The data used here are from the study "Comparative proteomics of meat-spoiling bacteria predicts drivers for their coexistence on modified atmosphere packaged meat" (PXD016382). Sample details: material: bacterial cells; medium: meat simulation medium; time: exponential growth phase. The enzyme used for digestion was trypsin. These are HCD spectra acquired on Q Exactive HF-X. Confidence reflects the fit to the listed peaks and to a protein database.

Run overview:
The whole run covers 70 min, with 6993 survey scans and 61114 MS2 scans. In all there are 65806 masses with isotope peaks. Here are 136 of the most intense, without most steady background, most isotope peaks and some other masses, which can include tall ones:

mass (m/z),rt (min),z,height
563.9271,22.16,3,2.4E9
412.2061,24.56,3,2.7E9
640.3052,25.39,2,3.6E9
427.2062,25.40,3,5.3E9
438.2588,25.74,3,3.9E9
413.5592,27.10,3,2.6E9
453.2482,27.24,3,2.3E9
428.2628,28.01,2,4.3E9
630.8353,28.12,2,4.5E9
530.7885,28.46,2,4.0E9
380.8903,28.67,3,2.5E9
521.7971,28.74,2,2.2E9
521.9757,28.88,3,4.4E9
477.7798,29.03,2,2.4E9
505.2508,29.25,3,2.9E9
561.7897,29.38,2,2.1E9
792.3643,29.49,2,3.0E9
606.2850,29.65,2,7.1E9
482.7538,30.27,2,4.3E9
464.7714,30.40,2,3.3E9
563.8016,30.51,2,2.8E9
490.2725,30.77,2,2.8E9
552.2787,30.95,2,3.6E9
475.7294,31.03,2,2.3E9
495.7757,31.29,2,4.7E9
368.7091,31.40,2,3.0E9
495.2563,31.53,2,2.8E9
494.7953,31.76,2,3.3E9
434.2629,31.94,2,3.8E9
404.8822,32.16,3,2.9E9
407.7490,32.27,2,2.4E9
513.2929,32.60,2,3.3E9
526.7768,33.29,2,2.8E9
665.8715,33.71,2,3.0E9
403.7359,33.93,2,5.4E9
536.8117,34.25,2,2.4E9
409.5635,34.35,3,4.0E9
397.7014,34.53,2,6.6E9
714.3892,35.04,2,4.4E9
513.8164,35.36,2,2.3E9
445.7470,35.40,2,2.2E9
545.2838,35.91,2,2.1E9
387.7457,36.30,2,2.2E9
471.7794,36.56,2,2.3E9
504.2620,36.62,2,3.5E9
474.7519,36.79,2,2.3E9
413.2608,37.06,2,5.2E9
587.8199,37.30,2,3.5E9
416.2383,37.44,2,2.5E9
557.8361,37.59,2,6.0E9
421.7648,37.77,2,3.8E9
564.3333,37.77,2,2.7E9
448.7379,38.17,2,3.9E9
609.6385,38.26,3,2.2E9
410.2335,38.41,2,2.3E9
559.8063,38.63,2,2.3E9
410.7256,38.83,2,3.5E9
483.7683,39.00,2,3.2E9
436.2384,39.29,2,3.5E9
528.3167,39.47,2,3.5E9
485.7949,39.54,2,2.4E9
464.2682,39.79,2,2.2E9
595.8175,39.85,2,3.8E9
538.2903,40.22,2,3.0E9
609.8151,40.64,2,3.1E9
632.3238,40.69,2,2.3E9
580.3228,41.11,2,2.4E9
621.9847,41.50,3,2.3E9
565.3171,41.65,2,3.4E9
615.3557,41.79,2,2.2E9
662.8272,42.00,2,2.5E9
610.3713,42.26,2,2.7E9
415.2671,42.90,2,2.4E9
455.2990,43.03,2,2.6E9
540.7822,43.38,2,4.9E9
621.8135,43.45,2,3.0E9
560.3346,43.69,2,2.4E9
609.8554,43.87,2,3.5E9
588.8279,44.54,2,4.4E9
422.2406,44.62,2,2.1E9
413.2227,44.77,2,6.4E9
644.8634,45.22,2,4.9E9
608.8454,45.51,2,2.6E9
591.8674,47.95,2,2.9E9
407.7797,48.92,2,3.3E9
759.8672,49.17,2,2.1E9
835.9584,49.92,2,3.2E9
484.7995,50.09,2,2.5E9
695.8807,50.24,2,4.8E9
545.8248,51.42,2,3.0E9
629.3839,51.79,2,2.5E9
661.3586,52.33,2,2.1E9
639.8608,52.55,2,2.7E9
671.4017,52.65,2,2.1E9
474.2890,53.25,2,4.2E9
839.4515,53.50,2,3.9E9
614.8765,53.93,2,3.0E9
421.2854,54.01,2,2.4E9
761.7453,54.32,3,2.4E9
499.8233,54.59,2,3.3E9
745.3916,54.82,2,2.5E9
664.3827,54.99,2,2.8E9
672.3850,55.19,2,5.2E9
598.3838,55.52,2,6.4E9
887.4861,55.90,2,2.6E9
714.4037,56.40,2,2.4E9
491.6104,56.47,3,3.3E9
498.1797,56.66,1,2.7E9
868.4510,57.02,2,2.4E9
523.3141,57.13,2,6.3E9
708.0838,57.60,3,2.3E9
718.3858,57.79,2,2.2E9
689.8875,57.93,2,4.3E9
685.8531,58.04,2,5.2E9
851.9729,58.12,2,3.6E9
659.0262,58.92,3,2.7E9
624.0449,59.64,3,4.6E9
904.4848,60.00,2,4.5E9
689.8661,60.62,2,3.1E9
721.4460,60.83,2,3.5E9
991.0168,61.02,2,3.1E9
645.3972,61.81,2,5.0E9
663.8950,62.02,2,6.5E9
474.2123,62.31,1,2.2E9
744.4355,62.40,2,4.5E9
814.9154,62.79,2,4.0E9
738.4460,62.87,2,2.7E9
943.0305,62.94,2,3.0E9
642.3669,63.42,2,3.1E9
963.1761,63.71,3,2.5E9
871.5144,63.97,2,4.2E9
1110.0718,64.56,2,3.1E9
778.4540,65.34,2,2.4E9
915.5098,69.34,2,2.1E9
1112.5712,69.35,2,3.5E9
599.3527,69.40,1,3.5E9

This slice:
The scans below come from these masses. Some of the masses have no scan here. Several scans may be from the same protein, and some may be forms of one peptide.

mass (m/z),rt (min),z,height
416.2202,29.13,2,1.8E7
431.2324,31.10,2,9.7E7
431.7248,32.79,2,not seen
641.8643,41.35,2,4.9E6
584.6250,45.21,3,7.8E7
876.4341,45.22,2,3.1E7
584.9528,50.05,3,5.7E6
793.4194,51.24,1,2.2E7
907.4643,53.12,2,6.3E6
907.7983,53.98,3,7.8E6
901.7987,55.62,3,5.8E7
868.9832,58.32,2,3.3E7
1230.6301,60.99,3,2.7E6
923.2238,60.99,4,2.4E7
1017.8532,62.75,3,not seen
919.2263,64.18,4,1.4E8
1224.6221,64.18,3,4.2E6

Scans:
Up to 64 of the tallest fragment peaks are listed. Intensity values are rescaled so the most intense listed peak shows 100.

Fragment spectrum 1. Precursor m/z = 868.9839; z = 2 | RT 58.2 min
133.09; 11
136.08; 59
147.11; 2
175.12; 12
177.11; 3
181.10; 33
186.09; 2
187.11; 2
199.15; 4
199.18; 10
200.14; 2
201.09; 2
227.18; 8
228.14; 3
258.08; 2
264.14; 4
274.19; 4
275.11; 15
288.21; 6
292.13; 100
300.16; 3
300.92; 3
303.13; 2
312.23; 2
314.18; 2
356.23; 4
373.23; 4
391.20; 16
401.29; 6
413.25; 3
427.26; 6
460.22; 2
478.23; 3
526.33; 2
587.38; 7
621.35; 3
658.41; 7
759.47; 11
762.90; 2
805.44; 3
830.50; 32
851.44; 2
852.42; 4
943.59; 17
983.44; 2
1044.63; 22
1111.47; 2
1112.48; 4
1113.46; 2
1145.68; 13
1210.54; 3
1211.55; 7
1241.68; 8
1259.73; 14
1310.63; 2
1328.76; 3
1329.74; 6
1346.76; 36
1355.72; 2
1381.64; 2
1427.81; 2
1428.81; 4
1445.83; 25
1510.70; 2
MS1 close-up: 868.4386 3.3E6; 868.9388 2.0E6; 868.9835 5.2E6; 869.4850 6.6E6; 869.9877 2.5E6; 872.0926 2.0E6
Potential peptides:
#1 YQVSNTTIATAWILR | high, 99%
Source protein: Aldo/keto reductase (MX635_03140, A0AAW8R6K4)
Matched peaks: Y immonium 136.08, y1 175.12, internal-VS 187.11, internal-QV-CO 200.14, internal-QV 228.14, a2 264.14, b2-NH3 275.11, y2 288.21, b2 292.13, internal-SNT 303.13, b3 391.20, y3 401.29, b4-H2O 460.22, b4 478.23, y4 587.38, y5 658.41, y6 759.47, y7 830.50, y8 943.59, y9 1044.63, y10 1145.68, y11 1259.73, y12-H2O 1328.76, y12-NH3 1329.74, y12 1346.76, y13-NH3 1428.81, y13 1445.83
Likely also present: LIEAVVETDEDLMMK [z=2] - y1 147.11, b2 227.18, b3 356.23, b4 427.26, b5 526.33, y9 1111.47

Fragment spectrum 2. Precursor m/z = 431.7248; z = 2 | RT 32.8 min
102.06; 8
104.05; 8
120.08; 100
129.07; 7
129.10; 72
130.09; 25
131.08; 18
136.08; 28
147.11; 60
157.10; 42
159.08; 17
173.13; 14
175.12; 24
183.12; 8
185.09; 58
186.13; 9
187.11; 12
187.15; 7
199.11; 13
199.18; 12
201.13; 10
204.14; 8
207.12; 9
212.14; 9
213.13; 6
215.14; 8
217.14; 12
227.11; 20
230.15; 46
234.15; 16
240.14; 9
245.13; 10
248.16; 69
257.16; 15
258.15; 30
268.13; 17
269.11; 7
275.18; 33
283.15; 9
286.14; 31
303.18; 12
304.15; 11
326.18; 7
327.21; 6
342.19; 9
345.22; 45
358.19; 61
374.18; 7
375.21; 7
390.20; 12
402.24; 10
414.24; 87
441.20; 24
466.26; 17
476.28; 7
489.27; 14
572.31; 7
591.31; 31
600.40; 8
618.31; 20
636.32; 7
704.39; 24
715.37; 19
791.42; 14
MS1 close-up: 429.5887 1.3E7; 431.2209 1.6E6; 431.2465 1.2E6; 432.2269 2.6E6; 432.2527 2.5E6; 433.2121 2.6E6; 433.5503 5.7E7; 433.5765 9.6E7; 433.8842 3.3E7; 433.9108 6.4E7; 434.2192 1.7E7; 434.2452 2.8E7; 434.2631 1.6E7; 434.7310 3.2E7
Potential peptides:
#1 FPEVN[Deamidated]QK | high, 99%
Source protein: Aldo/keto reductase (MX635_03140, A0AAW8R6K4)
Matched peaks: E immonium 102.06, F immonium 120.08, y1-H2O 129.10, y1-NH3 130.09, y1 147.11, a2 217.14, b2 245.13, y2-H2O 257.16, y2-NH3 258.15, y2 275.18, internal-PEV 326.18, y6^2 358.19, b3 374.18, y3 390.20, internal-PEVN[Deamidated] 441.20, y4 489.27, y6 715.37

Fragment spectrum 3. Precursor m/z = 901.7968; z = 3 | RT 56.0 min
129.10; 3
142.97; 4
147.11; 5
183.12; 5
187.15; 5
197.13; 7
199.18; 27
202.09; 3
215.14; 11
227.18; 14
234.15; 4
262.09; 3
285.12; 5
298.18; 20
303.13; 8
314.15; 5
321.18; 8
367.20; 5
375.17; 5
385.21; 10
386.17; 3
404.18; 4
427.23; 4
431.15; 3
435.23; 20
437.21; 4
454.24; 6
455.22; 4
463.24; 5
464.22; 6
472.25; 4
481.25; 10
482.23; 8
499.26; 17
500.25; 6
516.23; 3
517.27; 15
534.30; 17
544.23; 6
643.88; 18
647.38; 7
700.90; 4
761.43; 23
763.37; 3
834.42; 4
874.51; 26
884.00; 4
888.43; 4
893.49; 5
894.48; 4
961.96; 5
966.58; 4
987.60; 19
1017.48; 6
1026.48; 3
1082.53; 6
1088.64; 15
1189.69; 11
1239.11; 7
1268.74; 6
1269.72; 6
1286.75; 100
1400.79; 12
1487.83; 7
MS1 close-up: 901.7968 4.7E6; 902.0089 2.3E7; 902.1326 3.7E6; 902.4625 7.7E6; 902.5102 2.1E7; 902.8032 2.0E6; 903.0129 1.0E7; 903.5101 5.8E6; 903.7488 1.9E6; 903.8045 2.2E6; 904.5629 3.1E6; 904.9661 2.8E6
Potential peptides:
#1 LIANQLQFGVMHTGMIDSGINANMK | fairly high, 90%
Source protein: Aldo/keto reductase (MX635_03140, A0AAW8R6K4)
Matched peaks: y1-H2O 129.10, y1 147.11, a2 199.18, b2 227.18, y3-NH3 375.17, y4 463.24, y8 834.42, y17^2 888.43, y18^2 961.96, y19-NH3^2 1017.48, y20^2 1082.53, y23^2 1239.11
Likely also present: LTTSNPTTLLNIVNSSK [z=2] - b2 215.14, y2 234.15, y3 321.18, y4 435.23, b5 517.27, y5 534.30, y6 647.38, y7 761.43, y8 874.51, y9 987.60, y10 1088.64, y11 1189.69, b12 1269.72, y12 1286.75, y13 1400.79, y14 1487.83

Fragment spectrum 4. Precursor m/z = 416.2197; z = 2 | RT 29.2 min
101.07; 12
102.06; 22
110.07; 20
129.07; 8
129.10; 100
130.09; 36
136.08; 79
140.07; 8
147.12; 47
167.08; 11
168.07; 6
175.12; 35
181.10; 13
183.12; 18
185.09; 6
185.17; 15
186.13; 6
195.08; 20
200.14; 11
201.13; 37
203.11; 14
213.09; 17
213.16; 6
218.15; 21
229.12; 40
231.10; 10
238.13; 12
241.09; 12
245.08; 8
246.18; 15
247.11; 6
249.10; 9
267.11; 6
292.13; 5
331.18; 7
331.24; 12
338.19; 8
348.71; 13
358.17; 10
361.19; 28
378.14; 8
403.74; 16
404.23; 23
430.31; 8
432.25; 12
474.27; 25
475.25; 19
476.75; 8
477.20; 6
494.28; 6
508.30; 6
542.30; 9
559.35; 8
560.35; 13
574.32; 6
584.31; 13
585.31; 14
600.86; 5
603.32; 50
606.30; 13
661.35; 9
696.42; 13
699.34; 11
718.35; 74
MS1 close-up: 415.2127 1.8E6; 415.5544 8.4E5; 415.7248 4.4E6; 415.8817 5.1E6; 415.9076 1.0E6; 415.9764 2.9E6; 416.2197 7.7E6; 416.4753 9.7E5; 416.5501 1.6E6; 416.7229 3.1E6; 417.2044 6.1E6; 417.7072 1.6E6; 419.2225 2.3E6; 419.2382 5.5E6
Potential peptides:
#1 IDEIADR | fairly high, 90%
Source protein: Aldo/keto reductase (MX635_03140, A0AAW8R6K4)
Matched peaks: E immonium 102.06, y1 175.12, a2 201.13, b2 229.12, b3 358.17, y3 361.19, y4 474.27, b5 542.30, y5-H2O 585.31, y5 603.32, y6 718.35

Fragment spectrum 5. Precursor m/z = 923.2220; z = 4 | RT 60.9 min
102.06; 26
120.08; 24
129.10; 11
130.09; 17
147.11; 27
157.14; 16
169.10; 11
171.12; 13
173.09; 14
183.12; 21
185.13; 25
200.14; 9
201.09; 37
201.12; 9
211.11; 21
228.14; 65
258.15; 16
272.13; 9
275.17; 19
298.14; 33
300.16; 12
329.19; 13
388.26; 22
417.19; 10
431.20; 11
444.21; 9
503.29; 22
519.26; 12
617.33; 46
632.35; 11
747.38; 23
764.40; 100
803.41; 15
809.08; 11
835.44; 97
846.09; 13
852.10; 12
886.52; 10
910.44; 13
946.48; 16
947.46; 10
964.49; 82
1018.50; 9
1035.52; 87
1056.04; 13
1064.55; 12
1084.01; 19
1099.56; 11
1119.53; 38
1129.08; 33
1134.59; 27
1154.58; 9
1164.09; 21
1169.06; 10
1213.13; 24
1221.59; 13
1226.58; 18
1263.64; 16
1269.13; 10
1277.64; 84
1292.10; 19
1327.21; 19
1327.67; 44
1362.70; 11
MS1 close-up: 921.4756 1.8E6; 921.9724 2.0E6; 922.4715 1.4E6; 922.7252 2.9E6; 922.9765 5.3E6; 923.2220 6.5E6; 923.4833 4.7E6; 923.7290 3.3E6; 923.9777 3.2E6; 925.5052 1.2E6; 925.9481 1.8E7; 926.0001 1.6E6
Potential peptides:
#1 LNTDYVDTLLLHRPDTLM[Oxidation]EPAEVAEAFNDLQK selected as M+2 | fairly high, 95%
Source protein: Aldo/keto reductase (MX635_03140, A0AAW8R6K4)
Matched peaks: E immonium 102.06, F immonium 120.08, y1-H2O 129.10, y1-NH3 130.09, y1 147.11, internal-PA 169.10, internal-VA 171.12, internal-AE-CO 173.09, a2 200.14, internal-AE 201.09, b2-NH3 211.11, b2 228.14, y2-NH3 258.15, internal-AEA 272.13, y2 275.17, internal-EPA 298.14, internal-AEV 300.16, b3 329.19, y3 388.26, b4 444.21, y4 503.29, y5 617.33, y6-NH3 747.38, y6 764.40, b21^3 809.08, y7 835.44, b22^3 852.10, y8-H2O 946.48, y8-NH3 947.46, y8 964.49, y9-NH3 1018.50, y9 1035.52, b18-NH3^2 1056.04, b18^2 1064.55, b19^2 1129.08, y10 1134.59, b21^2 1213.13, y11 1263.64, b22-NH3^2 1269.13, b22^2 1277.64, b24^2 1362.70

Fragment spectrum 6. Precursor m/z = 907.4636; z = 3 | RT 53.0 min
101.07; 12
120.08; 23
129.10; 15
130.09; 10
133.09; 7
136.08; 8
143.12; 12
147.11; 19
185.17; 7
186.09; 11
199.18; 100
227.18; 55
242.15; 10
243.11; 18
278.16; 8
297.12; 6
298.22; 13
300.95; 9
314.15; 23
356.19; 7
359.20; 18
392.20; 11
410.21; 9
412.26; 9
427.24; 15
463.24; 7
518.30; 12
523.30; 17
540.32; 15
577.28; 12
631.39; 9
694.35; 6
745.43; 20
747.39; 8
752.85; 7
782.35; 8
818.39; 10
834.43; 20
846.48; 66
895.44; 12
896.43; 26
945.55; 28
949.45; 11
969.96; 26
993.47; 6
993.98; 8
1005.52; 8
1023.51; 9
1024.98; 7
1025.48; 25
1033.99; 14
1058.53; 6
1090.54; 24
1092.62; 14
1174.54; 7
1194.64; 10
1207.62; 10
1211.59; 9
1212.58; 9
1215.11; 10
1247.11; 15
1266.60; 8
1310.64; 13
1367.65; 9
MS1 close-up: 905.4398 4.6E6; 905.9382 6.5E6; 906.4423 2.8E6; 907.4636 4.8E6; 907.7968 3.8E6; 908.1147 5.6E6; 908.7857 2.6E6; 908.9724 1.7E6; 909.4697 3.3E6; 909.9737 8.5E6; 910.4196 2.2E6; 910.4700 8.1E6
Potential peptides:
#1 LIANQLQFGVMHTGM[Oxidation]IDSGINANMK selected as M+1 | high, 99%
Source protein: Aldo/keto reductase (MX635_03140, A0AAW8R6K4)
Matched peaks: Q immonium 101.07, F immonium 120.08, y1-H2O 129.10, y1-NH3 130.09, y1 147.11, internal-AN 186.09, a2 199.18, b2 227.18, internal-QL 242.15, internal-NQ 243.11, y2 278.16, b3 298.22, internal-ANQ 314.15, y3 392.20, b4 412.26, internal-IANQ 427.24, y4 463.24, b5-NH3 523.30, b5 540.32, y5 577.28, y7 747.39, y14^2 752.85, y15^2 818.39, y8 834.43, y17^2 896.43, y9 949.45, y18^2 969.96, y19-H2O^2 1024.98, y19-NH3^2 1025.48, y19^2 1033.99, y20-CH4SO^2 1058.53, y20^2 1090.54, y22^2 1211.59, y23-CH4SO^2 1215.11, y23^2 1247.11, y12 1266.60, y13 1367.65

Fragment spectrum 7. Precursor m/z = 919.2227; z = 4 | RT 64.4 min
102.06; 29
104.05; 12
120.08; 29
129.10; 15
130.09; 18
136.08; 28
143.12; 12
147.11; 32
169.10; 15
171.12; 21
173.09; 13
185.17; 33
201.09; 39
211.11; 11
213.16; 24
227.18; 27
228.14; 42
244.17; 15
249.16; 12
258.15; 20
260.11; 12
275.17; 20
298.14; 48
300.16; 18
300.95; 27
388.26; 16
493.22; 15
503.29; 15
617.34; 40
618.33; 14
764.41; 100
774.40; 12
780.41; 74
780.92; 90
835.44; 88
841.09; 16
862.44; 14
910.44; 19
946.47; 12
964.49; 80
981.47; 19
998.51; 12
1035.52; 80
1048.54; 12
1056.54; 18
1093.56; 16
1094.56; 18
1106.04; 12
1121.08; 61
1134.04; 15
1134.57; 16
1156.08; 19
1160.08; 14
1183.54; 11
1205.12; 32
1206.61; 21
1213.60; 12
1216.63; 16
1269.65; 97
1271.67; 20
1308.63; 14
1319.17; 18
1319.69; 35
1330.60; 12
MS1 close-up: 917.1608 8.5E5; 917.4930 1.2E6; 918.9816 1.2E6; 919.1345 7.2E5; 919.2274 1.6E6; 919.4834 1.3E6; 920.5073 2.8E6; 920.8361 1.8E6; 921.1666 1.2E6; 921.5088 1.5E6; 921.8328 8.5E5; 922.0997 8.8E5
Potential peptides:
#1 LNTDYVDTLLLHRPDTLMEPAEVAEAFNDLQK selected as M+2 | fairly high, 90%
Source protein: Aldo/keto reductase (MX635_03140, A0AAW8R6K4)
Matched peaks: E immonium 102.06, M immonium 104.05, F immonium 120.08, y1-H2O 129.10, y1-NH3 130.09, Y immonium 136.08, internal-VA-CO 143.12, y1 147.11, internal-PA 169.10, internal-VA 171.12, internal-AE-CO 173.09, internal-AE 201.09, b2-NH3 211.11, internal-LL 227.18, b2 228.14, y2-NH3 258.15, y2 275.17, internal-EPA 298.14, y5-H2O^2 300.16, y3 388.26, y4 503.29, y5 617.34, y6 764.41, y7 835.44, b25^3 946.47, y8 964.49, y9 1035.52, b18^2 1056.54, b19^2 1121.08, b21^2 1205.12, b22^2 1269.65, b23^2 1319.17

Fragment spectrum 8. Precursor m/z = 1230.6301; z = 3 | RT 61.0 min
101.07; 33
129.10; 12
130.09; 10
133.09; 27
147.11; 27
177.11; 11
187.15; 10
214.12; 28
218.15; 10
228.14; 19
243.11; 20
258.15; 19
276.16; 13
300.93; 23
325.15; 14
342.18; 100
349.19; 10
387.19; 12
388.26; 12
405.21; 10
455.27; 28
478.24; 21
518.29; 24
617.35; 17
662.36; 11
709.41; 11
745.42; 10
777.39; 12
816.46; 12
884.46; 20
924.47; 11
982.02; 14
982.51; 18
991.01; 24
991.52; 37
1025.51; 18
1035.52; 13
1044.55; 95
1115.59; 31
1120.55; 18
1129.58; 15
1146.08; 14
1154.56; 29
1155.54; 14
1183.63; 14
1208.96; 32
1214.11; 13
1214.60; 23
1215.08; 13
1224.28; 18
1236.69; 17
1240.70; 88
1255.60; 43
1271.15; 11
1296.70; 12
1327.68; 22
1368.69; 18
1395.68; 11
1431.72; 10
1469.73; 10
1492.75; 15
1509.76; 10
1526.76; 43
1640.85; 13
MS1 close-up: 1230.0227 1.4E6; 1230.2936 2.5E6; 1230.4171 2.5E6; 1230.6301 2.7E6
Potential peptides:
#1 LN[Deamidated]TDYVDTLLLHRPDTLM[Oxidation]EPAEVAEAFNDLQK selected as M+1 | low, 55%
Source protein: Aldo/keto reductase (MX635_03140, A0AAW8R6K4), if the peptide is right
Matched peaks: Q immonium 101.07, y1-H2O 129.10, y1-NH3 130.09, y1 147.11, y2-NH3 258.15, y3 388.26, b15^2 884.46, b17-H2O^2 982.51, b17^2 991.52, y9 1035.52, b19-H2O^2 1120.55, b19^2 1129.58, parent-CH4SO^3 1208.96, y21^2 1214.11, parent-H2O^3 1224.28, b23^2 1327.68, y13 1431.72

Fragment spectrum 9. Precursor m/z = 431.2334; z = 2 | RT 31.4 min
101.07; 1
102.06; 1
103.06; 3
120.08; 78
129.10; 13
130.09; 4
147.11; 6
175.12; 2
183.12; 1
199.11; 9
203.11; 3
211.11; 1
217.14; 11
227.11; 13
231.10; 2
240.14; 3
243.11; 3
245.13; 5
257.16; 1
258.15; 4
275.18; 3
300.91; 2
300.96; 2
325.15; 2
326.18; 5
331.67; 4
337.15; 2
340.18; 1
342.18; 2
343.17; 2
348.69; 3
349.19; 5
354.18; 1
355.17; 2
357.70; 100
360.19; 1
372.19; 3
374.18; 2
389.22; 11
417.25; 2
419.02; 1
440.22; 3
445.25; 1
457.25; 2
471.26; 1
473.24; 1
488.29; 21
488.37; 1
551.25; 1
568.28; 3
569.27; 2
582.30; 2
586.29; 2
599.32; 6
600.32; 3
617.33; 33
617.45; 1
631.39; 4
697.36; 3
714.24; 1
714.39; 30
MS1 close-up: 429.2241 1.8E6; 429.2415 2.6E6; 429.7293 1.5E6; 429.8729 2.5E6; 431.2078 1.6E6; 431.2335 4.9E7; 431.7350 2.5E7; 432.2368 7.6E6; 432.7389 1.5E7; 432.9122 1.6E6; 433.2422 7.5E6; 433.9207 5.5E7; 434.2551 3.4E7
Compared with scan 2, this peptide measures about 0.98 Da lighter. Recurring here: that scan's b2, b3, y1 and y2. Moved by the same mass, divided by the ion's charge: scan 2's y3 to 389.22, y4 to 488.29, y6 to 714.39, y6^2 to 357.70.
Potential peptides:
#1 FPEVNQK | high, 99%
Source protein: Aldo/keto reductase (MX635_03140, A0AAW8R6K4)
Matched peaks: Q immonium 101.07, E immonium 102.06, F immonium 120.08, y1-H2O 129.10, y1-NH3 130.09, y1 147.11, internal-PE-CO 199.11, a2 217.14, internal-PE 227.11, internal-NQ 243.11, b2 245.13, y2-H2O 257.16, y2-NH3 258.15, y2 275.18, internal-EVN-H2O 325.15, internal-PEV 326.18, internal-VNQ 342.18, internal-EVN 343.17, y6-H2O^2 348.69, y6-NH3^2 349.19, y6^2 357.70, y3-NH3 372.19, b3 374.18, y3 389.22, internal-PEVN 440.22, a4 445.25, y4-NH3 471.26, b4 473.24, y4 488.29, internal-PEVNQ 568.28, y5-H2O 599.32, y5 617.33, y6-NH3 697.36, y6 714.39

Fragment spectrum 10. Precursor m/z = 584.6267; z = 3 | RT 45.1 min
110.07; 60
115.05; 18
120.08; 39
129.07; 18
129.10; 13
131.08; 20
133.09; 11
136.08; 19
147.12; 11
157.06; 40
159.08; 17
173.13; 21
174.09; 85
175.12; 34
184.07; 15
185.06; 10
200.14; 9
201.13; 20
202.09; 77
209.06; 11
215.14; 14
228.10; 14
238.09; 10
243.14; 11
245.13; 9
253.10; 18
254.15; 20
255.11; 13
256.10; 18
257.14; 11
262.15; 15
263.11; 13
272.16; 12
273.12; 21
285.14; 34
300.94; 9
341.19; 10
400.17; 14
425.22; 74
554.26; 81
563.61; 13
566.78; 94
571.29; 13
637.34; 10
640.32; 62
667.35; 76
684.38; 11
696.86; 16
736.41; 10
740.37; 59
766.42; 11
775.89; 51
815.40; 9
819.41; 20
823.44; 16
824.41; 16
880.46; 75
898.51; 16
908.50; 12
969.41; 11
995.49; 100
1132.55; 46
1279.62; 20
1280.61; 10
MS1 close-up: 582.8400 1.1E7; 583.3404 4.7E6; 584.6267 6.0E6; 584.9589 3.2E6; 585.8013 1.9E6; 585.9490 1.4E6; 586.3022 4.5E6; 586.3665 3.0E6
Potential peptides:
#1 NSASIFHDGGVLEYSR | high, 99%
Source protein: Aldo/keto reductase (MX635_03140, A0AAW8R6K4)
Matched peaks: H immonium 110.07, internal-GG 115.05, F immonium 120.08, internal-SA-CO 131.08, Y immonium 136.08, internal-SA 159.08, internal-SI-CO 173.13, a2 174.09, y1 175.12, b2-H2O 184.07, b2-NH3 185.06, internal-SI 201.13, b2 202.09, internal-LE-CO 215.14, internal-LE 243.14, a3 245.13, internal-HD 253.10, internal-ASI-H2O 254.15, b3-H2O 255.11, b3-NH3 256.10, internal-FH-CO 257.14, y2 262.15, internal-ASI 272.16, b3 273.12, internal-FH 285.14, internal-FHD 400.17, y3 425.22, y4 554.26, y10^2 566.78, y11^2 640.32, y5 667.35, y12^2 696.86, y13^2 740.37, y6 766.42, y14^2 775.89, y15^2 819.41, y7 823.44, y8 880.46, y9 995.49, y10 1132.55, y11 1279.62

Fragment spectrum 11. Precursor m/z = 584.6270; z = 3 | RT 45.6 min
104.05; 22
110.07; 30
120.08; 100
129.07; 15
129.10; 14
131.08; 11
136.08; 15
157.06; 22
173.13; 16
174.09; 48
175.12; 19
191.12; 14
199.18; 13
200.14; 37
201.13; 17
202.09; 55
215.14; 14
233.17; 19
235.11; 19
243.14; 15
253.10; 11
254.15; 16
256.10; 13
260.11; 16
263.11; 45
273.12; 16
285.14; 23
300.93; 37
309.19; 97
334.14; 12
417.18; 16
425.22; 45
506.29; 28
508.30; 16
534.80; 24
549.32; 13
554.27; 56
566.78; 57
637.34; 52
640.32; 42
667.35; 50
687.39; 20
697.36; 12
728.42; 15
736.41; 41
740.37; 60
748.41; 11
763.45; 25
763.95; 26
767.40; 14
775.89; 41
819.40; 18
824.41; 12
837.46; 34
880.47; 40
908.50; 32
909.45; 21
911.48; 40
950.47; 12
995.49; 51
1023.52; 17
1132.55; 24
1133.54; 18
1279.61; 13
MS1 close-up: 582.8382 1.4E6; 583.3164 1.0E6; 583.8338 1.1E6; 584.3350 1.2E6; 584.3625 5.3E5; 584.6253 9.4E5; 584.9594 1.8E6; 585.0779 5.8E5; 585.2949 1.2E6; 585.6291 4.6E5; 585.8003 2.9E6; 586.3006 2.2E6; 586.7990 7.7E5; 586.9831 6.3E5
Same precursor as scan 10 and at about the same time. Recurring here: scan 10's y8, y9, y10, y10^2, y11^2, y13^2, y14^2 and y15^2.
Potential peptides:
#1 NSASIFHDGGVLEYSR | high, 99%
Source protein: Aldo/keto reductase (MX635_03140, A0AAW8R6K4)
Matched peaks: H immonium 110.07, F immonium 120.08, Y immonium 136.08, internal-SI-CO 173.13, a2 174.09, y1 175.12, internal-SI 201.13, b2 202.09, internal-LE-CO 215.14, internal-LE 243.14, internal-HD 253.10, b3-NH3 256.10, b3 273.12, internal-FH 285.14, y3 425.22, y4 554.27, y10^2 566.78, y11^2 640.32, y5 667.35, y13^2 740.37, y6-H2O 748.41, y14^2 775.89, y15^2 819.40, y8 880.47, y9 995.49, y10 1132.55

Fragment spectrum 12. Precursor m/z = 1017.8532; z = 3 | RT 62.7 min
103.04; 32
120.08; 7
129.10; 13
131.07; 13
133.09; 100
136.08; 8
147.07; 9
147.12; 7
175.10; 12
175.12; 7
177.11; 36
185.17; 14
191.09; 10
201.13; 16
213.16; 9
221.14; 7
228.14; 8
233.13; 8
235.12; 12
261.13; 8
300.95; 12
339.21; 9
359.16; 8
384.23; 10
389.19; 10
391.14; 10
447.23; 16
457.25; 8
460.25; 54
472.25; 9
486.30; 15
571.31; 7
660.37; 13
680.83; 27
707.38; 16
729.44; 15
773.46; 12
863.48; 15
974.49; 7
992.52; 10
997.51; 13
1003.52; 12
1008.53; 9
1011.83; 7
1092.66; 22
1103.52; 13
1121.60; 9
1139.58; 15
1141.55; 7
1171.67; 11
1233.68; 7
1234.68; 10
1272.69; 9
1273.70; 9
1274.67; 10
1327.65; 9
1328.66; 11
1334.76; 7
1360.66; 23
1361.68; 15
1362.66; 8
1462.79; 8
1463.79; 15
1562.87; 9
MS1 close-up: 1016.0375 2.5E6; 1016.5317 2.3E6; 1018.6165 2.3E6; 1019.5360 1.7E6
Potential peptides:
#1 LKEITIQAWSPYQ[Deamidated]YGMFEGVFLGNEK selected as M+2 | low, 40%
#2 LKEITIQ[Deamidated]AWSPYQYGMFEGVFLGNEK selected as M+2 | very low, 35%
#3 LKEITIQAWSPYQYGMFEGVFLGNEK selected as M+3 | very low, 10%
A deamidated peptide is hard to tell from a heavier isotope of the unmodified one.
Source protein: Aldo/keto reductase (MX635_03140, A0AAW8R6K4)
Matched peaks for the leading candidate: F immonium 120.08, y1-H2O 129.10, Y immonium 136.08, y1 147.12, b3-H2O^2 177.11, y4 447.23, y6 707.38, y8 863.48, y9 992.52, y19-H2O^2 1103.52, y10 1139.58, y12 1327.65, y12 M+1 1328.66

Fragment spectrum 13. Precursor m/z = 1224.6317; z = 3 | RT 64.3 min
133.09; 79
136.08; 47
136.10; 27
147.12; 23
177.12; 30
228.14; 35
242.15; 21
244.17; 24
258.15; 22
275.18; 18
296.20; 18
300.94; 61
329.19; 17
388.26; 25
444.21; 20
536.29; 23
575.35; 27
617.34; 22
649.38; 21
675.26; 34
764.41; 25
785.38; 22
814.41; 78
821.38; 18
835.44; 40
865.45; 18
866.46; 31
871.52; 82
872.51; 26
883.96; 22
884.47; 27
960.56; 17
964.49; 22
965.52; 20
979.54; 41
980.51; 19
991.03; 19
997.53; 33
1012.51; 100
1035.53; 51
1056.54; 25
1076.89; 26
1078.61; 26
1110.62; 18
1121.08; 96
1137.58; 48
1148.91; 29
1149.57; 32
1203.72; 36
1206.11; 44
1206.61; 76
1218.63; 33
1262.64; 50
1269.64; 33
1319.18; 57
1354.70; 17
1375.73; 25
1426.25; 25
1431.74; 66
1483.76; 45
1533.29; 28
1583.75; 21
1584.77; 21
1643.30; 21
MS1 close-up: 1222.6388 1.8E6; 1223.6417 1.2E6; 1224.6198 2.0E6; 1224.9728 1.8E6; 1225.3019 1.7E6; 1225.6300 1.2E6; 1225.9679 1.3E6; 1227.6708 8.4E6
Potential peptides:
#1 LNTDYVDTLLLHRPDTLMEPAEVAEAFNDLQK | high, 99%
Source protein: Aldo/keto reductase (MX635_03140, A0AAW8R6K4)
Matched peaks: Y immonium 136.08, y1 147.12, b2 228.14, internal-LQ 242.15, y2-NH3 258.15, y2 275.18, b3 329.19, y3 388.26, b4 444.21, y5 617.34, y6 764.41, b7 821.38, y7 835.44, b15^2 883.96, b15^2 M+1 884.47, y8 964.49, b17^2 991.03, y9 1035.53, b18^2 1056.54, b19^2 1121.08, y20^2 1137.58, y30^3 1148.91, y21^2 1206.11, y21^2 M+1 1206.61, parent-H2O^3 1218.63, y22^2 1262.64, b22^2 1269.64, b23^2 1319.18, b24^2 1354.70, y24^2 1375.73, y25^2 1426.25, y13 1431.74, y26^2 1483.76, y27^2 1533.29

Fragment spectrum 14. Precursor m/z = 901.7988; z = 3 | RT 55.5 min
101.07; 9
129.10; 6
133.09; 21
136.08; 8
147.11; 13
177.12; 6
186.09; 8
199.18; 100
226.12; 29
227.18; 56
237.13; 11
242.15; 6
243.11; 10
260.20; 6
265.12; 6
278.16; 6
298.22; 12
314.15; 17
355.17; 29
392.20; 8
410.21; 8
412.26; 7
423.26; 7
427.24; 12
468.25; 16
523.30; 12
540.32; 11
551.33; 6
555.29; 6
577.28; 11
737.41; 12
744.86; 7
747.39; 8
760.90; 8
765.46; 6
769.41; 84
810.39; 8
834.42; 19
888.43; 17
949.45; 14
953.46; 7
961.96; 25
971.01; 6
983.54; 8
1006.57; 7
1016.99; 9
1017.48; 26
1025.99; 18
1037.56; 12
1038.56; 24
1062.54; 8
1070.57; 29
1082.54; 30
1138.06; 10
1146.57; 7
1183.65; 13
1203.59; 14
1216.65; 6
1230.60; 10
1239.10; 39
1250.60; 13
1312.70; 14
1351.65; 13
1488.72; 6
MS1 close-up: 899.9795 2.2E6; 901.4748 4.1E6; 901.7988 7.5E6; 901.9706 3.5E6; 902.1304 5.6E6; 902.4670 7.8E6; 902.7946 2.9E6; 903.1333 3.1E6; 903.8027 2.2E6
Same precursor as scan 3 and at about the same time. Recurring here: scan 3's b2, y1, y8, y17^2, y18^2, y20^2 and y23^2.
Potential peptides:
#1 LIANQLQFGVMHTGMIDSGINANMK | high, 99%
Source protein: Aldo/keto reductase (MX635_03140, A0AAW8R6K4)
Matched peaks: Q immonium 101.07, y1-H2O 129.10, y1 147.11, internal-AN 186.09, a2 199.18, b2 227.18, internal-QL 242.15, internal-NQ 243.11, y2 278.16, b3 298.22, internal-ANQ 314.15, y3 392.20, b4 412.26, internal-IANQ 427.24, b5-NH3 523.30, b5 540.32, y5 577.28, y14^2 744.86, y7 747.39, y15^2 810.39, y8 834.42, y17^2 888.43, y9 949.45, y18^2 961.96, y19-H2O^2 1016.99, y19-NH3^2 1017.48, y19^2 1025.99, y10 1062.54, y20^2 1082.54, y21-NH3^2 1138.06, y21^2 1146.57, y22^2 1203.59, y23-NH3^2 1230.60, y23^2 1239.10, y12 1250.60, y13 1351.65, y14 1488.72
Likely also present: YTPQEISAM[Oxidation]TLQYLK [z=2] - y2 260.20, b2 265.12, y3 423.26, y4 551.33, y6 765.46, y8 983.54, y9 1070.57, y10 1183.65, y11 1312.70

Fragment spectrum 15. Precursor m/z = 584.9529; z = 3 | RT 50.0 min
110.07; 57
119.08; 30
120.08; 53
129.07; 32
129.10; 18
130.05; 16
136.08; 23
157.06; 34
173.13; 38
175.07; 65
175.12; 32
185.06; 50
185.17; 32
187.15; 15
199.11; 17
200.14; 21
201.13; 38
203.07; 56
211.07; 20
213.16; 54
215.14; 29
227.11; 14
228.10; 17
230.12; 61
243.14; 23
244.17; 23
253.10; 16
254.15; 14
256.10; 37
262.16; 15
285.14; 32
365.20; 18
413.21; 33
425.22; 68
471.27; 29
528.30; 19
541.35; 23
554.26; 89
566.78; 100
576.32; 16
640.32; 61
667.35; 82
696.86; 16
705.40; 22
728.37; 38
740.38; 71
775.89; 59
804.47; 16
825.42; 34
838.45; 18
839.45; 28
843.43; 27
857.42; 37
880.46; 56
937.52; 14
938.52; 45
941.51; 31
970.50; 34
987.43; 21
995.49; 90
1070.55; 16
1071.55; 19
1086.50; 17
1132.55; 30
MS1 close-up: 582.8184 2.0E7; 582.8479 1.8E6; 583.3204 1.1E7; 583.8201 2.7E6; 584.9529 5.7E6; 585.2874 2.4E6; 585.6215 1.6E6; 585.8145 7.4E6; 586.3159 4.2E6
Against scan 11, this peptide measures about 0.98 Da heavier. The peaks in common include scan 11's y5, y8, y9, y10, y10^2, y11^2, y13^2 and y14^2. Shifted by that mass: that scan's b2 to 203.07.
Potential peptides:
#1 N[Deamidated]SASIFHDGGVLEYSR | high, 98%
Source protein: Aldo/keto reductase (MX635_03140, A0AAW8R6K4)
Matched peaks: H immonium 110.07, F immonium 120.08, Y immonium 136.08, internal-SI-CO 173.13, a2 175.07, y1 175.12, b2-H2O 185.06, internal-VL-CO 185.17, internal-SI 201.13, b2 203.07, internal-VL 213.16, internal-LE-CO 215.14, internal-LE 243.14, internal-HD 253.10, b3-H2O 256.10, y2 262.16, internal-FH 285.14, y3 425.22, y4 554.26, y10^2 566.78, y11^2 640.32, y5 667.35, y12^2 696.86, y13^2 740.38, y14^2 775.89, y8 880.46, b10 987.43, y9 995.49, b11 1086.50, y10 1132.55

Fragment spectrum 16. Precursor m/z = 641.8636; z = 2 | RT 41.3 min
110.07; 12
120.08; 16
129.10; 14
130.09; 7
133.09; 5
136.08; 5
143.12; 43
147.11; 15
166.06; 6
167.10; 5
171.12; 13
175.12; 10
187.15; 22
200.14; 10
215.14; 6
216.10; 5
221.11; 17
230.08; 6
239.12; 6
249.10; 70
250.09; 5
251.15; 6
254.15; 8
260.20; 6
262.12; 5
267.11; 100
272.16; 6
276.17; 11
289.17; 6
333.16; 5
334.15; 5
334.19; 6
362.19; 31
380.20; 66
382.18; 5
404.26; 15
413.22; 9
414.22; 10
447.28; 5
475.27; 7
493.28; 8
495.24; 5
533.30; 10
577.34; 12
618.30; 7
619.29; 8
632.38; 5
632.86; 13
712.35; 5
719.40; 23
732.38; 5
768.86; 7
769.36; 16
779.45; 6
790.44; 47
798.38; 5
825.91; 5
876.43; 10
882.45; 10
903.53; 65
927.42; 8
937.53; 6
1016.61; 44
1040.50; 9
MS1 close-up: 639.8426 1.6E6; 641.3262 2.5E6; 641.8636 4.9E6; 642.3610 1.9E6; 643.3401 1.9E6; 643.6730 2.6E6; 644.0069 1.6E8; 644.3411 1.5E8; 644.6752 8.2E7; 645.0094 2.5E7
Potential peptides:
#1 EHIIASVEGSLK | high, 99%
Source protein: Aldo/keto reductase (MX635_03140, A0AAW8R6K4)
Matched peaks: H immonium 110.07, y1-H2O 129.10, y1-NH3 130.09, y1 147.11, a2 239.12, b2-H2O 249.10, internal-HI 251.15, internal-IAS-H2O 254.15, y2 260.20, b2 267.11, internal-IAS 272.16, b3-H2O 362.19, b3 380.20, y4 404.26, b4-H2O 475.27, b4 493.28, y5 533.30, y11^2 577.34, y6 632.38, parent-H2O^2 632.86, y7 719.40, y8 790.44, y9 903.53, y10 1016.61

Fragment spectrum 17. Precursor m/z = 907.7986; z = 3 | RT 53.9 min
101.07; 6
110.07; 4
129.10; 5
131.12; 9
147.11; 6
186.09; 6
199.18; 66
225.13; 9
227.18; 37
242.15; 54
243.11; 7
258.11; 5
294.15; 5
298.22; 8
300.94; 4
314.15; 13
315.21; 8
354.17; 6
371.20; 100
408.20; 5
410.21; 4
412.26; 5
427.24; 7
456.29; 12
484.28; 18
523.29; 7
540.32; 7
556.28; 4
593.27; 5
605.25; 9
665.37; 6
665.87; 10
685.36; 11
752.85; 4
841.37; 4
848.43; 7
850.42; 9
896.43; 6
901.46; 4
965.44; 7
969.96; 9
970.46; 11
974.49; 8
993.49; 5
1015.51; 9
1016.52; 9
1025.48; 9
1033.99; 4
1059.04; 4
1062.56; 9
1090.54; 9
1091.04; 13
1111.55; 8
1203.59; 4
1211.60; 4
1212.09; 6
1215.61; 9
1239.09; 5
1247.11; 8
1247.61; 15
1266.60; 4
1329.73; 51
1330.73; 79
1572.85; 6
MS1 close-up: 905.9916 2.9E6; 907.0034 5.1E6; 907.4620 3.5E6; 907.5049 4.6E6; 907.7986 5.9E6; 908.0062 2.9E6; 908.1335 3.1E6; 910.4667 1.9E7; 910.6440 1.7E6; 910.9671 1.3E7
Potential peptides:
#1 LIANQLQFGVMHTGMIDSGINANM[Oxidation]K selected as M+2 | high, 98%
Source protein: Aldo/keto reductase (MX635_03140, A0AAW8R6K4)
Matched peaks: Q immonium 101.07, H immonium 110.07, y1-H2O 129.10, y1 147.11, a2 199.18, b2 227.18, y2 294.15, b3 298.22, internal-ANQ 314.15, y3 408.20, b4 412.26, internal-IANQ 427.24, b5-NH3 523.29, b5 540.32, y14^2 752.85, y8 850.42, y17^2 896.43, parent-NH3^3 901.46, y9 965.44, y18^2 969.96, y18^2 M+1 970.46, y19-NH3^2 1025.48, y19^2 1033.99, y20^2 1090.54, y20^2 M+1 1091.04, y23^2 1247.11, y23^2 M+1 1247.61, y12 1266.60

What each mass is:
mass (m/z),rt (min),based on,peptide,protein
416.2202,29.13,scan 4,IDEIADR,Aldo/keto reductase (A0AAW8R6K4)
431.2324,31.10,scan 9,FPEVNQK,Aldo/keto reductase (A0AAW8R6K4)
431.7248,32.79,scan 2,FPEVN[Deamidated]QK,Aldo/keto reductase (A0AAW8R6K4)
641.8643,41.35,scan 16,EHIIASVEGSLK,Aldo/keto reductase (A0AAW8R6K4)
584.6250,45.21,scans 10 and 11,NSASIFHDGGVLEYSR,Aldo/keto reductase (A0AAW8R6K4)
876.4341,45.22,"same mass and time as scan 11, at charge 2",NSASIFHDGGVLEYSR,Aldo/keto reductase (A0AAW8R6K4)
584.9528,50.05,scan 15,N[Deamidated]SASIFHDGGVLEYSR,Aldo/keto reductase (A0AAW8R6K4)
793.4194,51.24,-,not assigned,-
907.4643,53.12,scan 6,LIANQLQFGVMHTGM[Oxidation]IDSGINANMK selected as M+1,Aldo/keto reductase (A0AAW8R6K4)
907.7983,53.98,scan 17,LIANQLQFGVMHTGMIDSGINANM[Oxidation]K selected as M+2,Aldo/keto reductase (A0AAW8R6K4)
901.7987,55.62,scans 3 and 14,LIANQLQFGVMHTGMIDSGINANMK,Aldo/keto reductase (A0AAW8R6K4)
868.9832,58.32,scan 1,YQVSNTTIATAWILR,Aldo/keto reductase (A0AAW8R6K4)
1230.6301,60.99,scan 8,LN[Deamidated]TDYVDTLLLHRPDTLM[Oxidation]EPAEVAEAFNDLQK selected as M+1 (uncertain),"Aldo/keto reductase (A0AAW8R6K4), if the peptide is right"
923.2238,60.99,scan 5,LNTDYVDTLLLHRPDTLM[Oxidation]EPAEVAEAFNDLQK selected as M+2,Aldo/keto reductase (A0AAW8R6K4)
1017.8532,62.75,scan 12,LKEITIQAWSPYQ[Deamidated]YGMFEGVFLGNEK selected as M+2 (uncertain),Aldo/keto reductase (A0AAW8R6K4)
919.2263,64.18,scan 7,LNTDYVDTLLLHRPDTLMEPAEVAEAFNDLQK selected as M+2,Aldo/keto reductase (A0AAW8R6K4)
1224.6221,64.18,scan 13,LNTDYVDTLLLHRPDTLMEPAEVAEAFNDLQK,Aldo/keto reductase (A0AAW8R6K4)

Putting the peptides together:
- Scans 1, 2, 3, 4, 5, 6, 7, 9, 10, 11, 12, 13, 14, 15, 16 and 17: 8 peptides of Aldo/keto reductase (MX635_03140, A0AAW8R6K4). These scans cover residues 93-104, 106-137 and 165-260 of its 305 residues. Scan 8 may belong here too.